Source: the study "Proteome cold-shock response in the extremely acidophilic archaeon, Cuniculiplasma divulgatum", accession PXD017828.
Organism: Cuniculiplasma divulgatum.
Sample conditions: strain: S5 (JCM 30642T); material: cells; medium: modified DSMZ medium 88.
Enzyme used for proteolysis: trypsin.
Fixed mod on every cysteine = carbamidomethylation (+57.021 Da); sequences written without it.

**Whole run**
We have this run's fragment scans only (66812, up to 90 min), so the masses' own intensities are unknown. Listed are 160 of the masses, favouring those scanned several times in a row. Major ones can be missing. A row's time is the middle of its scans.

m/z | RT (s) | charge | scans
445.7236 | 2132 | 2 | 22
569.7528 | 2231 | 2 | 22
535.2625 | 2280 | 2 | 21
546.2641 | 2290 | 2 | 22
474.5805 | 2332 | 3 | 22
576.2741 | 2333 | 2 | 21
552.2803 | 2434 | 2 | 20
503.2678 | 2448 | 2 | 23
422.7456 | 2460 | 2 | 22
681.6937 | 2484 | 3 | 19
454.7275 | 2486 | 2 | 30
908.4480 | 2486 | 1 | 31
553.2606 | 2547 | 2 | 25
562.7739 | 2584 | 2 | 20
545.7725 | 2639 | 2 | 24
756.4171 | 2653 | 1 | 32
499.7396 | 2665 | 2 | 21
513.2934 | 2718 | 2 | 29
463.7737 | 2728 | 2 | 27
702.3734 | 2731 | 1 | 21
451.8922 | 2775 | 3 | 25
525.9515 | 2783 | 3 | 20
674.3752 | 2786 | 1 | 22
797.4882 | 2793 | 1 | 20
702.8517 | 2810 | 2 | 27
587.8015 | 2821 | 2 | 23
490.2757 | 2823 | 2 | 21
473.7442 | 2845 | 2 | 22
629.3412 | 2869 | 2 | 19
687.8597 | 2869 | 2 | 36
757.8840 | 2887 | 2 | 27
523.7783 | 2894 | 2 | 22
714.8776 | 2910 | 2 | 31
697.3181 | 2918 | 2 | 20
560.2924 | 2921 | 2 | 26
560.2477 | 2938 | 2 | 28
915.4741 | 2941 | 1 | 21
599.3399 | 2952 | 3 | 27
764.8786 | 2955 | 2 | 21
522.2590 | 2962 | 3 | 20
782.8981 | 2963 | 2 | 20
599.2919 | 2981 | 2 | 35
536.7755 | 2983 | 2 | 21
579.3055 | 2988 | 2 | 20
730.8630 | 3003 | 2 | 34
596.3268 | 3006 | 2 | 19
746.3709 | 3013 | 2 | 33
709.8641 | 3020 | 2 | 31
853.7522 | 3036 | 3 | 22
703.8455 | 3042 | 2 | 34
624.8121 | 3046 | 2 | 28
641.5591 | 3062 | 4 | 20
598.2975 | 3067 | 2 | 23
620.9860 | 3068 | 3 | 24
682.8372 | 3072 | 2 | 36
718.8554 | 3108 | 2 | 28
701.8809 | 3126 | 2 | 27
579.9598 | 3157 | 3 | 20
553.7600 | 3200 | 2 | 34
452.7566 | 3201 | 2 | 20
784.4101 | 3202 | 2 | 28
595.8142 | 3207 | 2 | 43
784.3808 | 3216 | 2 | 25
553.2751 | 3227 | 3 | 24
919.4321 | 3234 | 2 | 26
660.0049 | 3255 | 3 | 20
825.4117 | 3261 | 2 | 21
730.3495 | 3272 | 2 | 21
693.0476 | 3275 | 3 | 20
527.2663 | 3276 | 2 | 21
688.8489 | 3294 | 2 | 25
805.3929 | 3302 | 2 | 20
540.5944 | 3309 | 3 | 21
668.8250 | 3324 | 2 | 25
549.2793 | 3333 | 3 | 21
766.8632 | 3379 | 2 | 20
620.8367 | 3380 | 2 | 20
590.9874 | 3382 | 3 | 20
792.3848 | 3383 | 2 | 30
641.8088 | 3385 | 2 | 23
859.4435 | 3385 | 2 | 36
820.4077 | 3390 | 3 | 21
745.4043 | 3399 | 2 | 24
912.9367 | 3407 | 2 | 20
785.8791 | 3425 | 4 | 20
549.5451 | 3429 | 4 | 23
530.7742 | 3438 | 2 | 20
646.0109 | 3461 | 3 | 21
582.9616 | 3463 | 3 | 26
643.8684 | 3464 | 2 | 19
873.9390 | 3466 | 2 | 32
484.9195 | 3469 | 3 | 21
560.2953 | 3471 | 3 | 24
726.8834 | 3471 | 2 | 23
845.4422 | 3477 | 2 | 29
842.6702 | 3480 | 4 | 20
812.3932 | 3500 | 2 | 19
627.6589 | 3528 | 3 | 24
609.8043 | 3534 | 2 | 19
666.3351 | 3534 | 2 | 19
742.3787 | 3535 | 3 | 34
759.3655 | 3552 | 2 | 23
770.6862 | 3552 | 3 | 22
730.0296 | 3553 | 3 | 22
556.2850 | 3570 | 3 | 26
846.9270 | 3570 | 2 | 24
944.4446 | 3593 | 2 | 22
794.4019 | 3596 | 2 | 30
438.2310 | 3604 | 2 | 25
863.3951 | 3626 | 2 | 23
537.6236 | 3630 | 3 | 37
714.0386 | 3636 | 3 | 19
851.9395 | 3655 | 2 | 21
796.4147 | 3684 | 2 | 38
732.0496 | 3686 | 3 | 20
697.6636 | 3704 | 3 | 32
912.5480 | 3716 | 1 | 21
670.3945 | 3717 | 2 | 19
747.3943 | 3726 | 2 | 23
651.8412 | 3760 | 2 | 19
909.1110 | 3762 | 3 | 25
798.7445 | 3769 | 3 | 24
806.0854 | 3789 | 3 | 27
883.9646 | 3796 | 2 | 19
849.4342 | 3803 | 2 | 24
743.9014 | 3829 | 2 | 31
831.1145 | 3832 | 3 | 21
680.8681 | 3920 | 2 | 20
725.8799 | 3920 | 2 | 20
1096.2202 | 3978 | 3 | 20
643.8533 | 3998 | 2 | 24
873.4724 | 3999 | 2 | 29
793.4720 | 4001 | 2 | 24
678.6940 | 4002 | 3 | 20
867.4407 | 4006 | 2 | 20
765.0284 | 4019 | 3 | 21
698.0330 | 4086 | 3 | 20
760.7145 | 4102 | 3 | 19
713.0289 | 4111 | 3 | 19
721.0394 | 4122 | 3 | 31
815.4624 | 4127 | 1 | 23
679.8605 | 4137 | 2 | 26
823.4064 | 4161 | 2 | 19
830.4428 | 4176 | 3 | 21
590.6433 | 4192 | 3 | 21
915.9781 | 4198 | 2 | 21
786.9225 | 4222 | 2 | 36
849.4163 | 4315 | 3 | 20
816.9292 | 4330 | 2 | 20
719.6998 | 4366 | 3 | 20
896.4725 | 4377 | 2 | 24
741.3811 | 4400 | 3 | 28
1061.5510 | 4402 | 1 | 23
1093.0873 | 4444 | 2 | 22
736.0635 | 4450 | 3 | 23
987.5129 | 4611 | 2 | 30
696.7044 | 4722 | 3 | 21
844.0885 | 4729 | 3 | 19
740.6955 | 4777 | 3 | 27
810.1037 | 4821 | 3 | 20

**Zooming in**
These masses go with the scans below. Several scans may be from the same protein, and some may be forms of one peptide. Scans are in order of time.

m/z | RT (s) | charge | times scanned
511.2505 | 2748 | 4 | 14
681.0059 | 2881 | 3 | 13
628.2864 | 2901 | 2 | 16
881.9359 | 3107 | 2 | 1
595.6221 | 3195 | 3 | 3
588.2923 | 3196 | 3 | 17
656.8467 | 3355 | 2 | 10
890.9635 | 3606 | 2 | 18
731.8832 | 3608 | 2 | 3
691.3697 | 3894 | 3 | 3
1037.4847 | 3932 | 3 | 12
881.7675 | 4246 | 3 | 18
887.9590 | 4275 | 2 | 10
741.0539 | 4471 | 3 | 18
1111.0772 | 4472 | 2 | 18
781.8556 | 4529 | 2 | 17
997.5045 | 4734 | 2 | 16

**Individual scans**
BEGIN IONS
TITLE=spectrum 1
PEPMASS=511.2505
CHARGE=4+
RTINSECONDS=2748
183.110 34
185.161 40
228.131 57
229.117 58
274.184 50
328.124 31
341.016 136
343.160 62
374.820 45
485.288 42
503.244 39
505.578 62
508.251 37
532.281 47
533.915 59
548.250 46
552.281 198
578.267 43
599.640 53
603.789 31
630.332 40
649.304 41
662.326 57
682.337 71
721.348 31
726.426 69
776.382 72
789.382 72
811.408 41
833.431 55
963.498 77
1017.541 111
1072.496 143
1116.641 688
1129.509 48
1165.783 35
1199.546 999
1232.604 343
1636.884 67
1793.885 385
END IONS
Ions assigned: no assignments
Interpretation: unidentified

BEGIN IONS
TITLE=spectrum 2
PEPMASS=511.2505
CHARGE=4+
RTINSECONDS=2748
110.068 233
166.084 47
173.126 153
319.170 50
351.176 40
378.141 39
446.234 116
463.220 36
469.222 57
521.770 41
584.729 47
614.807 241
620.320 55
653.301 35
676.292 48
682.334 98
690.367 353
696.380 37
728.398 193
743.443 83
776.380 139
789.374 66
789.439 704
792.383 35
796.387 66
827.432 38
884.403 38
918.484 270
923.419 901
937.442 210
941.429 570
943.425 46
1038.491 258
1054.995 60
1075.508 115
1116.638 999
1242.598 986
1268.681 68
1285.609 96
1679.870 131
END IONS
Ions assigned: no assignments
Interpretation: not identified

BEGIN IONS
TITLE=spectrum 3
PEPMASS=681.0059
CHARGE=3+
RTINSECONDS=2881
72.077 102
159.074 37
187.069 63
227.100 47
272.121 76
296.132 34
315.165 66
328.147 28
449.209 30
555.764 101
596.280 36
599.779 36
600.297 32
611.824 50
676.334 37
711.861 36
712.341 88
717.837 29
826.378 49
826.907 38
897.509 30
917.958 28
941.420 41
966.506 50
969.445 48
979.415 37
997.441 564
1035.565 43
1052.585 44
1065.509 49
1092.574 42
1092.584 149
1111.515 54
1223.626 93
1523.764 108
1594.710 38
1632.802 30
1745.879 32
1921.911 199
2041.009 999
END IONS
Ions assigned: 966.506 = y9, 1632.802 = y15, 1745.879 = y16, 159.074 = b2, 296.132 = b3, 2041.009 = parent
Interpretation: TGHIVTAEEHSIYNGLGSR (confidence 0.60)
From: Transketolase subunit B (CPM_0839, A0A1R4A6W1), if the peptide is right

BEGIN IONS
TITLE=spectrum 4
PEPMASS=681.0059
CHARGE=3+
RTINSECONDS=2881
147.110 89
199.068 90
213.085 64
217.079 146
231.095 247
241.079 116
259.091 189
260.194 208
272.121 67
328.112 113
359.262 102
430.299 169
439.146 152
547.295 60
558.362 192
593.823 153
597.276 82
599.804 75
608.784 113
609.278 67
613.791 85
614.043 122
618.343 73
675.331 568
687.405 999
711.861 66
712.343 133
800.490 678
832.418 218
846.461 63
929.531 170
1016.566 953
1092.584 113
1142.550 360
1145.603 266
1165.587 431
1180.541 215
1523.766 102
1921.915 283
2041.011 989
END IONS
Ions assigned: 1921.915 = y18-H2O, 675.331 = parent-NH3(3+), 2041.011 = parent
Interpretation: TGHIVTAEEHSIYNGLGSR (confidence 0.60)
From: Transketolase subunit B (CPM_0839, A0A1R4A6W1), if the peptide is right

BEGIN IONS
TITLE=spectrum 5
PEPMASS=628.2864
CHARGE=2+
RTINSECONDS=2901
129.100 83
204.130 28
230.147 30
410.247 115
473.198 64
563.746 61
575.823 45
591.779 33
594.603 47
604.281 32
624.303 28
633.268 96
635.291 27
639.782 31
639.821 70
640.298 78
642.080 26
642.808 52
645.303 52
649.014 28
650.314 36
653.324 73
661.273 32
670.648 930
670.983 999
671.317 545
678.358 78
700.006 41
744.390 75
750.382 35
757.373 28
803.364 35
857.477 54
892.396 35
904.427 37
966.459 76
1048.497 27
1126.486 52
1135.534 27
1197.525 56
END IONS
Ions assigned: 633.268 = y5, 803.364 = y7, 904.427 = y8
Interpretation: STYTGIPDMDR (confidence 0.90)
From: 3,4-dihydroxy-2-butanone 4-phosphate synthase (CPM_1084, A0A1N5UQQ8)

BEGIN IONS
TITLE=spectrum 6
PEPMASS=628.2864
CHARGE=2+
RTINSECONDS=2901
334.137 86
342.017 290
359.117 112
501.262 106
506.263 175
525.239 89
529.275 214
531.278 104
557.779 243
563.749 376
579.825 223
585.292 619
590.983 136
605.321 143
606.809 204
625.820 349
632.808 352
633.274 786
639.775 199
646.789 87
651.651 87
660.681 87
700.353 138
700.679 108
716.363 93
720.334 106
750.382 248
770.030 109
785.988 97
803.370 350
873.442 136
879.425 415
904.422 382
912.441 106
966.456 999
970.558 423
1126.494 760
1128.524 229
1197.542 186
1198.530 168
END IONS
Same precursor as scan 5 and at about the same time. Shared peaks include that scan's y5, y7 and y8.
Ions assigned: 633.274 = y5, 803.370 = y7, 904.422 = y8, 525.239 = y9-H2O(2+), 334.137 = b3-H2O
Interpretation: STYTGIPDMDR (confidence 0.90)
From: 3,4-dihydroxy-2-butanone 4-phosphate synthase (CPM_1084, A0A1N5UQQ8)

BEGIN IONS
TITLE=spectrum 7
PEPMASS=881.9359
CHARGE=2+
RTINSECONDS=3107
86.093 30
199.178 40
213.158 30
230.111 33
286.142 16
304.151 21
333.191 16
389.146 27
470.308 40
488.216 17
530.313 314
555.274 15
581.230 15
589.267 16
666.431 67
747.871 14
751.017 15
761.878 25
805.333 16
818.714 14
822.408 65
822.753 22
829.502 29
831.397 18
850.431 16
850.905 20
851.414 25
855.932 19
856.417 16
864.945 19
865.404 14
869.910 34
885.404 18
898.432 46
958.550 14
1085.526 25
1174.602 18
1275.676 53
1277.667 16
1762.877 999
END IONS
Ions assigned: 470.308 = y4, 666.431 = y6, 829.502 = y7, 958.550 = y8, 1174.602 = y10, 1275.676 = y11, 389.146 = b3, 488.216 = b4, 589.267 = b5, 805.333 = b7, 1762.877 = parent
Interpretation: VCEVTSEEYPVPVVR (confidence 0.90)
From: Transketolase subunit B (CPM_0839, A0A1R4A6W1)

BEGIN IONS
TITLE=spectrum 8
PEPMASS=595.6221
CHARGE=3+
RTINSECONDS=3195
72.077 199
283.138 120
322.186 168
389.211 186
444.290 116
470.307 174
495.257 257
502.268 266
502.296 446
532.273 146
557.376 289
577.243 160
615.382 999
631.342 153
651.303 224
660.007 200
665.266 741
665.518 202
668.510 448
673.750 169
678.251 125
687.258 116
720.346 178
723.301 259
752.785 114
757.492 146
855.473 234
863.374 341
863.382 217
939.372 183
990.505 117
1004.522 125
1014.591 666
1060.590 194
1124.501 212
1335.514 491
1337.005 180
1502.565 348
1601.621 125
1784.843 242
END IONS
Ions assigned: 470.307 = y4, 1784.843 = parent
Interpretation: VCEVTSEEYPVPVVR plus a sodium ion in place of a proton (+21.982 Da), site not determined (confidence 0.40)
From: Transketolase subunit B (CPM_0839, A0A1R4A6W1), if the peptide is right

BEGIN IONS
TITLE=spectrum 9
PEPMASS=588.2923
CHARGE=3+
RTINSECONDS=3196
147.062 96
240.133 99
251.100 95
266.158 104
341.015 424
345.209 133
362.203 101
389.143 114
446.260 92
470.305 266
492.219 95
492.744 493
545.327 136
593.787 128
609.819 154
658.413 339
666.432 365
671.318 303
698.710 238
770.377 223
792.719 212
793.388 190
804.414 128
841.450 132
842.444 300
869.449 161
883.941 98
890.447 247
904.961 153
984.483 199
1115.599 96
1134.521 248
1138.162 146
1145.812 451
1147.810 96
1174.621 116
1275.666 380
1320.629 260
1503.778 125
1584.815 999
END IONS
The same neutral mass as scan 7, at another charge. Recurring here: scan 7's b3, y4, y6, y10 and y11.
Ions assigned: 470.305 = y4, 666.432 = y6, 1174.621 = y10, 1275.666 = y11, 1503.778 = y13, 389.143 = b3
Interpretation: VCEVTSEEYPVPVVR (confidence 0.90)
From: Transketolase subunit B (CPM_0839, A0A1R4A6W1)

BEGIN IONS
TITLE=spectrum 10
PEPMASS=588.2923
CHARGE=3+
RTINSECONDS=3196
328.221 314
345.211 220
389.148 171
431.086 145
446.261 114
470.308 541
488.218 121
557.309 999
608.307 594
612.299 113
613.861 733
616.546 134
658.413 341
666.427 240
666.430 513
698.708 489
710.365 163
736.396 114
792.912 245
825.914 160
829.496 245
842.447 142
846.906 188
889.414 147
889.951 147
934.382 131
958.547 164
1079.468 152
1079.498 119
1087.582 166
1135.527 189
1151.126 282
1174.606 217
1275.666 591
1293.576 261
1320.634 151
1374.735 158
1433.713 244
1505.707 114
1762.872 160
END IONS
Same precursor as scan 9 and at about the same time. Recurring here: scan 9's b3, y4, y6, y10 and y11.
Ions assigned: 470.308 = y4, 666.430 = y6, 829.496 = y7, 958.547 = y8, 1087.582 = y9, 1174.606 = y10, 1275.666 = y11, 1374.735 = y12, 389.148 = b3, 488.218 = b4, 934.382 = b8, 1293.576 = b11, 1762.872 = parent
Interpretation: VCEVTSEEYPVPVVR (confidence 0.99)
From: Transketolase subunit B (CPM_0839, A0A1R4A6W1)

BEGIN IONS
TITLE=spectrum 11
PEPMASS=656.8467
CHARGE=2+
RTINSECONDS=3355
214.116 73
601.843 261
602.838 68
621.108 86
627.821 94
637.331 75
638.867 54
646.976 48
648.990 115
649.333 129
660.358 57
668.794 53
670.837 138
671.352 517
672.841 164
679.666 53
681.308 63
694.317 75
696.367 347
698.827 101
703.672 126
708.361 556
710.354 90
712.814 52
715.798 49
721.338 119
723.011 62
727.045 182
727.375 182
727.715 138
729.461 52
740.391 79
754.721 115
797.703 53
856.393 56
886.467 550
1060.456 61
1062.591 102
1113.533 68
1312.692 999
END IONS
Ions assigned: 708.361 = y6, 1312.692 = parent
Interpretation: HGSPILIFDDAK (confidence 0.60)
From: 3,4-dihydroxy-2-butanone 4-phosphate synthase (CPM_1084, A0A1N5UQQ8), if the peptide is right

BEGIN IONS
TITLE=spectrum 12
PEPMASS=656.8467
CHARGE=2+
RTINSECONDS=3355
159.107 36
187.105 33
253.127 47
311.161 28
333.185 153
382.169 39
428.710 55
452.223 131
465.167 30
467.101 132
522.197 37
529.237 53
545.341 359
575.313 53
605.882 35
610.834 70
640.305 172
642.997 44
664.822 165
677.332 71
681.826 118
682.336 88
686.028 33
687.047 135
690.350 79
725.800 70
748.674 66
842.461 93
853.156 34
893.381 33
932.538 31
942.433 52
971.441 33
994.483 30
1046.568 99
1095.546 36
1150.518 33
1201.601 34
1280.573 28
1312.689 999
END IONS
Ions assigned: 1095.546 = b10, 690.350 = y6-H2O, 1312.689 = parent
Interpretation: HGSPILIFDDAK (confidence 0.60)
From: 3,4-dihydroxy-2-butanone 4-phosphate synthase (CPM_1084, A0A1N5UQQ8), if the peptide is right

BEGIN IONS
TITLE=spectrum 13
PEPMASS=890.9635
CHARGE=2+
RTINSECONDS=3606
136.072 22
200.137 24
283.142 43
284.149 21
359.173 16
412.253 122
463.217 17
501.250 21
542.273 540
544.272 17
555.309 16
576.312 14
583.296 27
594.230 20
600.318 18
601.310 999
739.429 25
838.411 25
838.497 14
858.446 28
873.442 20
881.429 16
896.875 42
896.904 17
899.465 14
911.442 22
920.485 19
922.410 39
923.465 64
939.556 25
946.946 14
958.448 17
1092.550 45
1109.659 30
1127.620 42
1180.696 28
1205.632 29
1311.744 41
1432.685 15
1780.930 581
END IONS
Ions assigned: 1092.550 = y12, 1205.632 = y13, 463.217 = b4, 576.312 = b5, 1780.930 = parent
Interpretation: YDAIIIGGGPGGYSTAIR (confidence 0.60)
From: Dihydrolipoyl dehydrogenase (CPM_0219, A0A1N5SK35), if the peptide is right

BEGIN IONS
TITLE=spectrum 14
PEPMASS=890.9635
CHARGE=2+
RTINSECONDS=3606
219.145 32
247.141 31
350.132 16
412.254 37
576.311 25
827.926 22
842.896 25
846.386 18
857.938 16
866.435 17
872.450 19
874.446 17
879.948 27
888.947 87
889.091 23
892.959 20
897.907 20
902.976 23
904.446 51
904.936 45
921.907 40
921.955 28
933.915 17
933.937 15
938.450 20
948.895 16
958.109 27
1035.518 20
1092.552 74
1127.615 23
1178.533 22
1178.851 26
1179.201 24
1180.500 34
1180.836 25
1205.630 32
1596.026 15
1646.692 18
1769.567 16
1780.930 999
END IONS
Ions assigned: 1035.518 = y11, 1092.552 = y12, 1205.630 = y13, 350.132 = b3, 576.311 = b5, 904.446 = y9-NH3, 1780.930 = parent
Interpretation: YDAIIIGGGPGGYSTAIR (confidence 0.60)
From: Dihydrolipoyl dehydrogenase (CPM_0219, A0A1N5SK35), if the peptide is right

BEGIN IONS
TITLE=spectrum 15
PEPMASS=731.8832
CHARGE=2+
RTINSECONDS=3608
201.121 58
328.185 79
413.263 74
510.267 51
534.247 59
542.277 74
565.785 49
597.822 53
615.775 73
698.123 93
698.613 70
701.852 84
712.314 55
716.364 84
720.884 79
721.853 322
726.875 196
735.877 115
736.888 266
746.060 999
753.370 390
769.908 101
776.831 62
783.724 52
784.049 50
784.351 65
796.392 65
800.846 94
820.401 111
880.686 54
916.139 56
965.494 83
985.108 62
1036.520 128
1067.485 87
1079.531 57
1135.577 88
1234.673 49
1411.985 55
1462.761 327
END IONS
Ions assigned: 1036.520 = y10, 1135.577 = y11, 1234.673 = y12, 328.185 = b3, 201.121 = a2, 1462.761 = parent
Interpretation: DLVVLDADLSSSTK (confidence 0.60)
From: Transketolase subunit B (CPM_0839, A0A1R4A6W1), if the peptide is right

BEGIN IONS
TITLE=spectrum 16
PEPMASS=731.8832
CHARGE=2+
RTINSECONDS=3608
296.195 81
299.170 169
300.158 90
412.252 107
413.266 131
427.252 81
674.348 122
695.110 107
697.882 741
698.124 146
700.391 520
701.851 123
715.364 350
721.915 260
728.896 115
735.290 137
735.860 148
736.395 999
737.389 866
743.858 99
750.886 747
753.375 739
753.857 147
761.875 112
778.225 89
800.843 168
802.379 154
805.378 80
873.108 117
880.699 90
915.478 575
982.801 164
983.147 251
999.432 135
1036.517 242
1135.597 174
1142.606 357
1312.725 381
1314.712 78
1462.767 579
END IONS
Ions assigned: 1036.517 = y10, 1135.597 = y11, 427.252 = b4, 1462.767 = parent
Interpretation: DLVVLDADLSSSTK (confidence 0.60)
From: Transketolase subunit B (CPM_0839, A0A1R4A6W1), if the peptide is right

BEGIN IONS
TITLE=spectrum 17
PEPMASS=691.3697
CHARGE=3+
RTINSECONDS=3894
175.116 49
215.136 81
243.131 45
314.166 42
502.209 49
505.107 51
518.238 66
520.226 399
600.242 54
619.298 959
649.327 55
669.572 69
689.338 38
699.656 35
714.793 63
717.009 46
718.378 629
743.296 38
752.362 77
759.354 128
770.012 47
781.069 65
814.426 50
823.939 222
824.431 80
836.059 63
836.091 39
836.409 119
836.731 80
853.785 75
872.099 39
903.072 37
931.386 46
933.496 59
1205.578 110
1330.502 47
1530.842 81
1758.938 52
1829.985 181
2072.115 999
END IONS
Ions assigned: 175.116 = y1, 518.238 = y4, 933.496 = y8, 1530.842 = y14, 1758.938 = y16, 1829.985 = y17, 243.131 = b2, 314.166 = b3, 814.426 = y15-H2O(2+), 215.136 = a2
Interpretation: ELAIDTAVINVSSIKPMDR (confidence 0.90)
From: Transketolase subunit B (CPM_0839, A0A1R4A6W1)

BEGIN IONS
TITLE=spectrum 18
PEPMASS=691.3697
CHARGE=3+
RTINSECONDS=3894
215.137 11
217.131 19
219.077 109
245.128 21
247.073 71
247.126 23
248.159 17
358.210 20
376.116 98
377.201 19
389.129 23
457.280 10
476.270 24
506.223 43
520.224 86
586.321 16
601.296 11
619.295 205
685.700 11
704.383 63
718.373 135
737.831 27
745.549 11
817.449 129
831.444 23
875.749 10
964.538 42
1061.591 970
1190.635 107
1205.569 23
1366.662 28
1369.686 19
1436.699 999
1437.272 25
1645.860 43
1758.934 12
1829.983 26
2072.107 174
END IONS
Ions assigned: 1645.860 = y15, 1758.934 = y16, 1829.983 = y17, 817.449 = b16-H2O(2+), 215.137 = a2, 685.700 = parent-NH3(3+), 2072.107 = parent
Interpretation: ELAIDTAVINVSSIKPMDR (confidence 0.60); else IMIKELQNPDATLQIDTK via the M+1 peak (confidence 0.05)
From: Transketolase subunit B (CPM_0839, A0A1R4A6W1), if the peptide is right

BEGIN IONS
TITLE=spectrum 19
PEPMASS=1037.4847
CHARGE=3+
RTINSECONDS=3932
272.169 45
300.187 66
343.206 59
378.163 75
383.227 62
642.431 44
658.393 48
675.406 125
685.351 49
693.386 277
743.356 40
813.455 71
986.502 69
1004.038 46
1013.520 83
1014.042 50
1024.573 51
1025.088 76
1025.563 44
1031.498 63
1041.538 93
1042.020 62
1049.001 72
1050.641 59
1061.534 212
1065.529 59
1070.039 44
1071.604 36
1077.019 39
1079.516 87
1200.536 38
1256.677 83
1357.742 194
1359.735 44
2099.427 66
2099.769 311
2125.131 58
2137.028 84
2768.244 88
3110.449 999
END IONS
Ions assigned: 272.169 = y2, 343.206 = y3, 813.455 = y9, 2768.244 = b27, 1031.498 = parent-H2O(3+), 3110.449 = parent
Interpretation: SQGLNSSNGFYSIYYDEDGTVTGAGIAAPR (confidence 0.60)
From: Dihydrolipoyl dehydrogenase (CPM_0219, A0A1N5SK35), if the peptide is right

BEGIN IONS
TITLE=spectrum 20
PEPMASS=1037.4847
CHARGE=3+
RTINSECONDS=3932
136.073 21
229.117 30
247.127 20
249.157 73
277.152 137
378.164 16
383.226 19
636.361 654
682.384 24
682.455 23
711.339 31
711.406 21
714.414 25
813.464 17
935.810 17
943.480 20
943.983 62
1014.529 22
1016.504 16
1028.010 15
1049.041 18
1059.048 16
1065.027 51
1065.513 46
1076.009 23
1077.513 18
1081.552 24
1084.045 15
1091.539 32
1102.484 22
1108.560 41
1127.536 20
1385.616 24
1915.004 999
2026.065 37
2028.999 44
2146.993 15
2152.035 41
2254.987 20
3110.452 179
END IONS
Ions assigned: 813.464 = y9, 3110.452 = parent
Interpretation: SQGLNSSNGFYSIYYDEDGTVTGAGIAAPR (confidence 0.60)
From: Dihydrolipoyl dehydrogenase (CPM_0219, A0A1N5SK35), if the peptide is right

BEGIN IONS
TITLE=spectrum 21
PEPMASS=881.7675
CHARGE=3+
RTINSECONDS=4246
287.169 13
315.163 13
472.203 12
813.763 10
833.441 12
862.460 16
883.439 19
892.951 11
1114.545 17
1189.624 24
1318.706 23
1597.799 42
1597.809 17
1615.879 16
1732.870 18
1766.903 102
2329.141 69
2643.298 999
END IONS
Ions assigned: 1597.799 = y14, 1114.545 = y20(2+), 2329.141 = y21, 315.163 = b4, 287.169 = a4, 2643.298 = parent
Interpretation: SAGVTSDSLDIPGIEVAEINESFHR (confidence 0.60)
From: Prolyl oligopeptidase family protein (CSP5_1682, A0A1N5W6A0), if the peptide is right

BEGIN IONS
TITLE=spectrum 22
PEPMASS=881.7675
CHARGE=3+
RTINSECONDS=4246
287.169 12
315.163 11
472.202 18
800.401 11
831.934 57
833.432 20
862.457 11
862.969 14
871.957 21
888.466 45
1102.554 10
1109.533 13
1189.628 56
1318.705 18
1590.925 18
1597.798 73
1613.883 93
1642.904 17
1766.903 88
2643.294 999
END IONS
Ions assigned: 1597.798 = y14, 315.163 = b4, 2643.294 = parent
Interpretation: SAGVTSDSLDIPGIEVAEINESFHR (confidence 0.60)
From: Prolyl oligopeptidase family protein (CSP5_1682, A0A1N5W6A0), if the peptide is right

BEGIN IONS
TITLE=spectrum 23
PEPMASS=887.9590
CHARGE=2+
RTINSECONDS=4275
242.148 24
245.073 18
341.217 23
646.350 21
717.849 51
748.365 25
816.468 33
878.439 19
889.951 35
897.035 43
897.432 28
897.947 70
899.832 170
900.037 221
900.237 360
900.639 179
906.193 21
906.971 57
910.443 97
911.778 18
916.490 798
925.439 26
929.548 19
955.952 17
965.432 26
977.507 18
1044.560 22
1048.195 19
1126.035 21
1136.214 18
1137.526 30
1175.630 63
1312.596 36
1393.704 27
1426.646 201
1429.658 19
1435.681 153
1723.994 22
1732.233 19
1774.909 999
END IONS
Ions assigned: no assignments
Interpretation: unidentified

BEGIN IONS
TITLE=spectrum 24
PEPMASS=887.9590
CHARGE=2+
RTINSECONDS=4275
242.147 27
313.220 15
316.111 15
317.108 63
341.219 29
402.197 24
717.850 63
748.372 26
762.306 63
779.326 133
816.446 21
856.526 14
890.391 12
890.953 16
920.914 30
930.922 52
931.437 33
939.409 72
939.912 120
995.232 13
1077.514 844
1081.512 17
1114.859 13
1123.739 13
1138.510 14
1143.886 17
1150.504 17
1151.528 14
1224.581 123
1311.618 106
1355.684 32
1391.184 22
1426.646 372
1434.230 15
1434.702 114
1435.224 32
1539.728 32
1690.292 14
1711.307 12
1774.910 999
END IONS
Ions assigned: no assignments
Interpretation: unknown

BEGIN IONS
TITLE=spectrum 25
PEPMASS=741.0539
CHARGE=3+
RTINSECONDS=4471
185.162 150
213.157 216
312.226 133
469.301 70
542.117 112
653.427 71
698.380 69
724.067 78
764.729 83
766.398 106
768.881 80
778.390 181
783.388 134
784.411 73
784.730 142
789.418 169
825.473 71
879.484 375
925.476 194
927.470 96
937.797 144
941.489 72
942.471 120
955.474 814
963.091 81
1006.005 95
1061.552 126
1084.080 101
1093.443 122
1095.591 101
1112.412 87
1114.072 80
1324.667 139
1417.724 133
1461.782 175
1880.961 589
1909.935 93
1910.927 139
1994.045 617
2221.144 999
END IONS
Ions assigned: 766.398 = y6, 879.484 = y7, 1909.935 = y17, 955.474 = y17(2+), 1061.552 = y19(2+), 213.157 = b2, 312.226 = b3, 698.380 = b7, 1324.667 = b13-H2O, 185.162 = a2, 2221.144 = parent, 1910.927 = y17 13C
Interpretation: VIVPSDSVETESVIDYLVEK (confidence 0.90)
From: Transketolase subunit B (CPM_0839, A0A1R4A6W1)

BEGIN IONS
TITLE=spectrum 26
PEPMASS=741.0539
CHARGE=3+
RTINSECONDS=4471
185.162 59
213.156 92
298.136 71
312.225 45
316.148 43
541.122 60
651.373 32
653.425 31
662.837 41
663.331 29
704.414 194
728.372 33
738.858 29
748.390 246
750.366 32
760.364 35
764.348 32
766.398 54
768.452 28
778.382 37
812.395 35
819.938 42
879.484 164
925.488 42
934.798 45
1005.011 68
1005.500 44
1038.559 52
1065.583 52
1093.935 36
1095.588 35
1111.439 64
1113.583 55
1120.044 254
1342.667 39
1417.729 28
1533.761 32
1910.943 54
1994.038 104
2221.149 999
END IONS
Same precursor as scan 25 and at about the same time. Shared peaks include scan 25's b2, b3, y6 and y7.
Ions assigned: 651.373 = y5, 766.398 = y6, 879.484 = y7, 1065.583 = y9, 1005.011 = y18(2+), 213.156 = b2, 312.225 = b3, 1342.667 = b13, 748.390 = y6-H2O, 185.162 = a2, 2221.149 = parent, 316.148 = internal SVE
Interpretation: VIVPSDSVETESVIDYLVEK (confidence 0.90)
From: Transketolase subunit B (CPM_0839, A0A1R4A6W1)

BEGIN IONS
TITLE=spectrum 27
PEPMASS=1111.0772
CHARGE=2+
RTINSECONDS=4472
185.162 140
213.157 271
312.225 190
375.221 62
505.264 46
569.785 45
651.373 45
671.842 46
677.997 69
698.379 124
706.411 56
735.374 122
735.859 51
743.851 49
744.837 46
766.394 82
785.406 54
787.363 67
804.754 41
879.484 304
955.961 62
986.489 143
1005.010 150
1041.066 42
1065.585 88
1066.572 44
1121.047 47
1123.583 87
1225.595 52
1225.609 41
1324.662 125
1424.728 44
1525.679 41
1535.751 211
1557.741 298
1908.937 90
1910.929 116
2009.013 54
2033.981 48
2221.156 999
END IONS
Same neutral mass as scan 25, at another charge and at about the same time. The peaks in common include scan 25's b2, b3, b7, y6 and y7.
Ions assigned: 375.221 = y3, 651.373 = y5, 766.394 = y6, 879.484 = y7, 1065.585 = y9, 1424.728 = y12, 2009.013 = y18, 1005.010 = y18(2+), 213.157 = b2, 312.225 = b3, 698.379 = b7, 1225.595 = b12-H2O, 1324.662 = b13-H2O, 185.162 = a2, 2221.156 = parent, 505.264 = internal IDYL
Interpretation: VIVPSDSVETESVIDYLVEK (confidence 0.90)
From: Transketolase subunit B (CPM_0839, A0A1R4A6W1)

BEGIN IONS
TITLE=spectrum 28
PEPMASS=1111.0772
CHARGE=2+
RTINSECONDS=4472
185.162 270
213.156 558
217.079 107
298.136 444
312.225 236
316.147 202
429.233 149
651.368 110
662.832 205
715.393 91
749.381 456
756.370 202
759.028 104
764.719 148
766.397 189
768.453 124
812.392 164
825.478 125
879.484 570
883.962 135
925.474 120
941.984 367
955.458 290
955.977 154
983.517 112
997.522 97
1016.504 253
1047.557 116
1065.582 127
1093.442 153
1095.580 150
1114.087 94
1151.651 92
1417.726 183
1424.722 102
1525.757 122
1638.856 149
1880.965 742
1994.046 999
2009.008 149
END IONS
Same precursor as scan 27 and at about the same time. Shared peaks include scan 27's b2, b3, y5, y6, y7, y9, y12 and y18.
Ions assigned: 651.368 = y5, 766.397 = y6, 879.484 = y7, 1065.582 = y9, 1424.722 = y12, 955.458 = y17(2+), 2009.008 = y18, 213.156 = b2, 312.225 = b3, 749.381 = y6-NH3, 1047.557 = y9-H2O, 185.162 = a2, 316.147 = internal SVE, 429.233 = internal ESVI
Interpretation: VIVPSDSVETESVIDYLVEK (confidence 0.90)
From: Transketolase subunit B (CPM_0839, A0A1R4A6W1)

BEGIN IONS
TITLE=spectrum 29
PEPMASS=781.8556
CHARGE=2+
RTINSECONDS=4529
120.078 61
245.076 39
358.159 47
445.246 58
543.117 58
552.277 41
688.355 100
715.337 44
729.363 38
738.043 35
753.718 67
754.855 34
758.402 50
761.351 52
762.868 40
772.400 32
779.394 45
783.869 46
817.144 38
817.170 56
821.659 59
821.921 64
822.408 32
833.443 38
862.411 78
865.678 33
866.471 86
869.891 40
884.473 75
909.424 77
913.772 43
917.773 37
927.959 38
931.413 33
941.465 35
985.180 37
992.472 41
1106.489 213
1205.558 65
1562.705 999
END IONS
Ions assigned: 552.277 = y4, 715.337 = y5, 862.411 = y6, 1106.489 = y8, 1205.558 = y9, 245.076 = b2, 358.159 = b3, 1562.705 = parent, 120.078 = imm F
Interpretation: EDIVDEFYTEFR (confidence 0.99)
From: 3,4-dihydroxy-2-butanone 4-phosphate synthase (CPM_1084, A0A1N5UQQ8)

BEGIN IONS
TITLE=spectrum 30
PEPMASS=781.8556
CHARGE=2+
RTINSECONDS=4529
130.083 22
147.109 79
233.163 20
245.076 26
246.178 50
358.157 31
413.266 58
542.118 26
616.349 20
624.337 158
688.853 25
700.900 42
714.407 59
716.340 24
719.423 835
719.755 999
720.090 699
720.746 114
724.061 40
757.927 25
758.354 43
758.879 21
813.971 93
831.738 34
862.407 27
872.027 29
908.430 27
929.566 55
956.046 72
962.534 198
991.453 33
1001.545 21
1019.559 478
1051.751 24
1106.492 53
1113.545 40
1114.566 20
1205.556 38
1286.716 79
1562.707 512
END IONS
Same precursor as scan 29 and at about the same time. The peaks in common include scan 29's b2, b3, y6, y8 and y9.
Ions assigned: 862.407 = y6, 991.453 = y7, 1106.492 = y8, 1205.556 = y9, 245.076 = b2, 358.157 = b3, 1562.707 = parent
Interpretation: EDIVDEFYTEFR (confidence 0.90)
From: 3,4-dihydroxy-2-butanone 4-phosphate synthase (CPM_1084, A0A1N5UQQ8)

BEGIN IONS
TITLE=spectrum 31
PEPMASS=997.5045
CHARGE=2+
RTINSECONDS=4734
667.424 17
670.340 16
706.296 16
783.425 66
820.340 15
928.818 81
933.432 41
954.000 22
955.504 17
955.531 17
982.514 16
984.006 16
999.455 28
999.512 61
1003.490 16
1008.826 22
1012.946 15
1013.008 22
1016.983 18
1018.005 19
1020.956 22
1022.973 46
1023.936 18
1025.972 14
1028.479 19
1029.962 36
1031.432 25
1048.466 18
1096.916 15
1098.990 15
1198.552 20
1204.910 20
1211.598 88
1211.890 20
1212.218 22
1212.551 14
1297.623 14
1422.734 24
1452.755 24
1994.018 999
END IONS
Ions assigned: 1211.598 = y9, 1452.755 = y11, 670.340 = b6, 783.425 = b7, 1994.018 = parent
Interpretation: EADLIQLPYLEEIYER (confidence 0.60)
From: 3,4-dihydroxy-2-butanone 4-phosphate synthase (CPM_1084, A0A1N5UQQ8), if the peptide is right

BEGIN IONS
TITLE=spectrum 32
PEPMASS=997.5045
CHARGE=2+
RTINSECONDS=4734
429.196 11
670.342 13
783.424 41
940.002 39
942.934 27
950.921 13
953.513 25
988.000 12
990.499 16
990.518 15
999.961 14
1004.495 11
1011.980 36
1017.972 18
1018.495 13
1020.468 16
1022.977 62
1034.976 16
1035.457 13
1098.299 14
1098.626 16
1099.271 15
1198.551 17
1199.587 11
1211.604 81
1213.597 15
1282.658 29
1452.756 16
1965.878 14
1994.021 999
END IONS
Ions assigned: 1211.604 = y9, 1452.756 = y11, 429.196 = b4, 670.342 = b6, 783.424 = b7, 1994.021 = parent
Interpretation: EADLIQLPYLEEIYER (confidence 0.90)
From: 3,4-dihydroxy-2-butanone 4-phosphate synthase (CPM_1084, A0A1N5UQQ8)

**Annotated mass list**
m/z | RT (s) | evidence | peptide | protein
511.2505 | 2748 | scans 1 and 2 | not assigned | -
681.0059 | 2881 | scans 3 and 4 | TGHIVTAEEHSIYNGLGSR (uncertain) | Transketolase subunit B (A0A1R4A6W1), if the peptide is right
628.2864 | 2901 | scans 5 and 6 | STYTGIPDMDR | 3,4-dihydroxy-2-butanone 4-phosphate synthase (A0A1N5UQQ8)
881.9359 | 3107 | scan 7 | VCEVTSEEYPVPVVR | Transketolase subunit B (A0A1R4A6W1)
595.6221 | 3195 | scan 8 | VCEVTSEEYPVPVVR + a sodium ion in place of a proton (+21.982 Da) (site open) (only a guess) | Transketolase subunit B (A0A1R4A6W1), if the peptide is right
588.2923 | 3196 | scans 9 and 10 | VCEVTSEEYPVPVVR | Transketolase subunit B (A0A1R4A6W1)
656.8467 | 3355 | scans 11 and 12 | HGSPILIFDDAK (uncertain) | 3,4-dihydroxy-2-butanone 4-phosphate synthase (A0A1N5UQQ8), if the peptide is right
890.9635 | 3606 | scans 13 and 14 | YDAIIIGGGPGGYSTAIR (uncertain) | Dihydrolipoyl dehydrogenase (A0A1N5SK35), if the peptide is right
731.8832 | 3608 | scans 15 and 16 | DLVVLDADLSSSTK (uncertain) | Transketolase subunit B (A0A1R4A6W1), if the peptide is right
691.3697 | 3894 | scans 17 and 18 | ELAIDTAVINVSSIKPMDR | Transketolase subunit B (A0A1R4A6W1)
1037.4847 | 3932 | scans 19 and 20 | SQGLNSSNGFYSIYYDEDGTVTGAGIAAPR (uncertain) | Dihydrolipoyl dehydrogenase (A0A1N5SK35), if the peptide is right
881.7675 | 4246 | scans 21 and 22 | SAGVTSDSLDIPGIEVAEINESFHR (uncertain) | Prolyl oligopeptidase family protein (A0A1N5W6A0), if the peptide is right
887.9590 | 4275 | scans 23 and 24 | not assigned | -
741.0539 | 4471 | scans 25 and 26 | VIVPSDSVETESVIDYLVEK | Transketolase subunit B (A0A1R4A6W1)
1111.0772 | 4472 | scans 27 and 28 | VIVPSDSVETESVIDYLVEK | Transketolase subunit B (A0A1R4A6W1)
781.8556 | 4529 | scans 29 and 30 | EDIVDEFYTEFR | 3,4-dihydroxy-2-butanone 4-phosphate synthase (A0A1N5UQQ8)
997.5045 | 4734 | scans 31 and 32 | EADLIQLPYLEEIYER | 3,4-dihydroxy-2-butanone 4-phosphate synthase (A0A1N5UQQ8)

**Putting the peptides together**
- Scans 5, 6, 29, 30 and 32: 3 peptides of 3,4-dihydroxy-2-butanone 4-phosphate synthase (CPM_1084, A0A1N5UQQ8). These scans cover residues 67-82, 112-122 and 140-151 of its 231 residues. Scans 11, 12 and 31 may belong here too.
- Scans 7, 9, 10, 17, 25, 26, 27 and 28: 3 peptides of Transketolase subunit B (CPM_0839, A0A1R4A6W1). These scans cover residues 134-153, 212-230 and 259-273 of its 318 residues. Scans 3, 4, 8, 15, 16 and 18 may belong here too.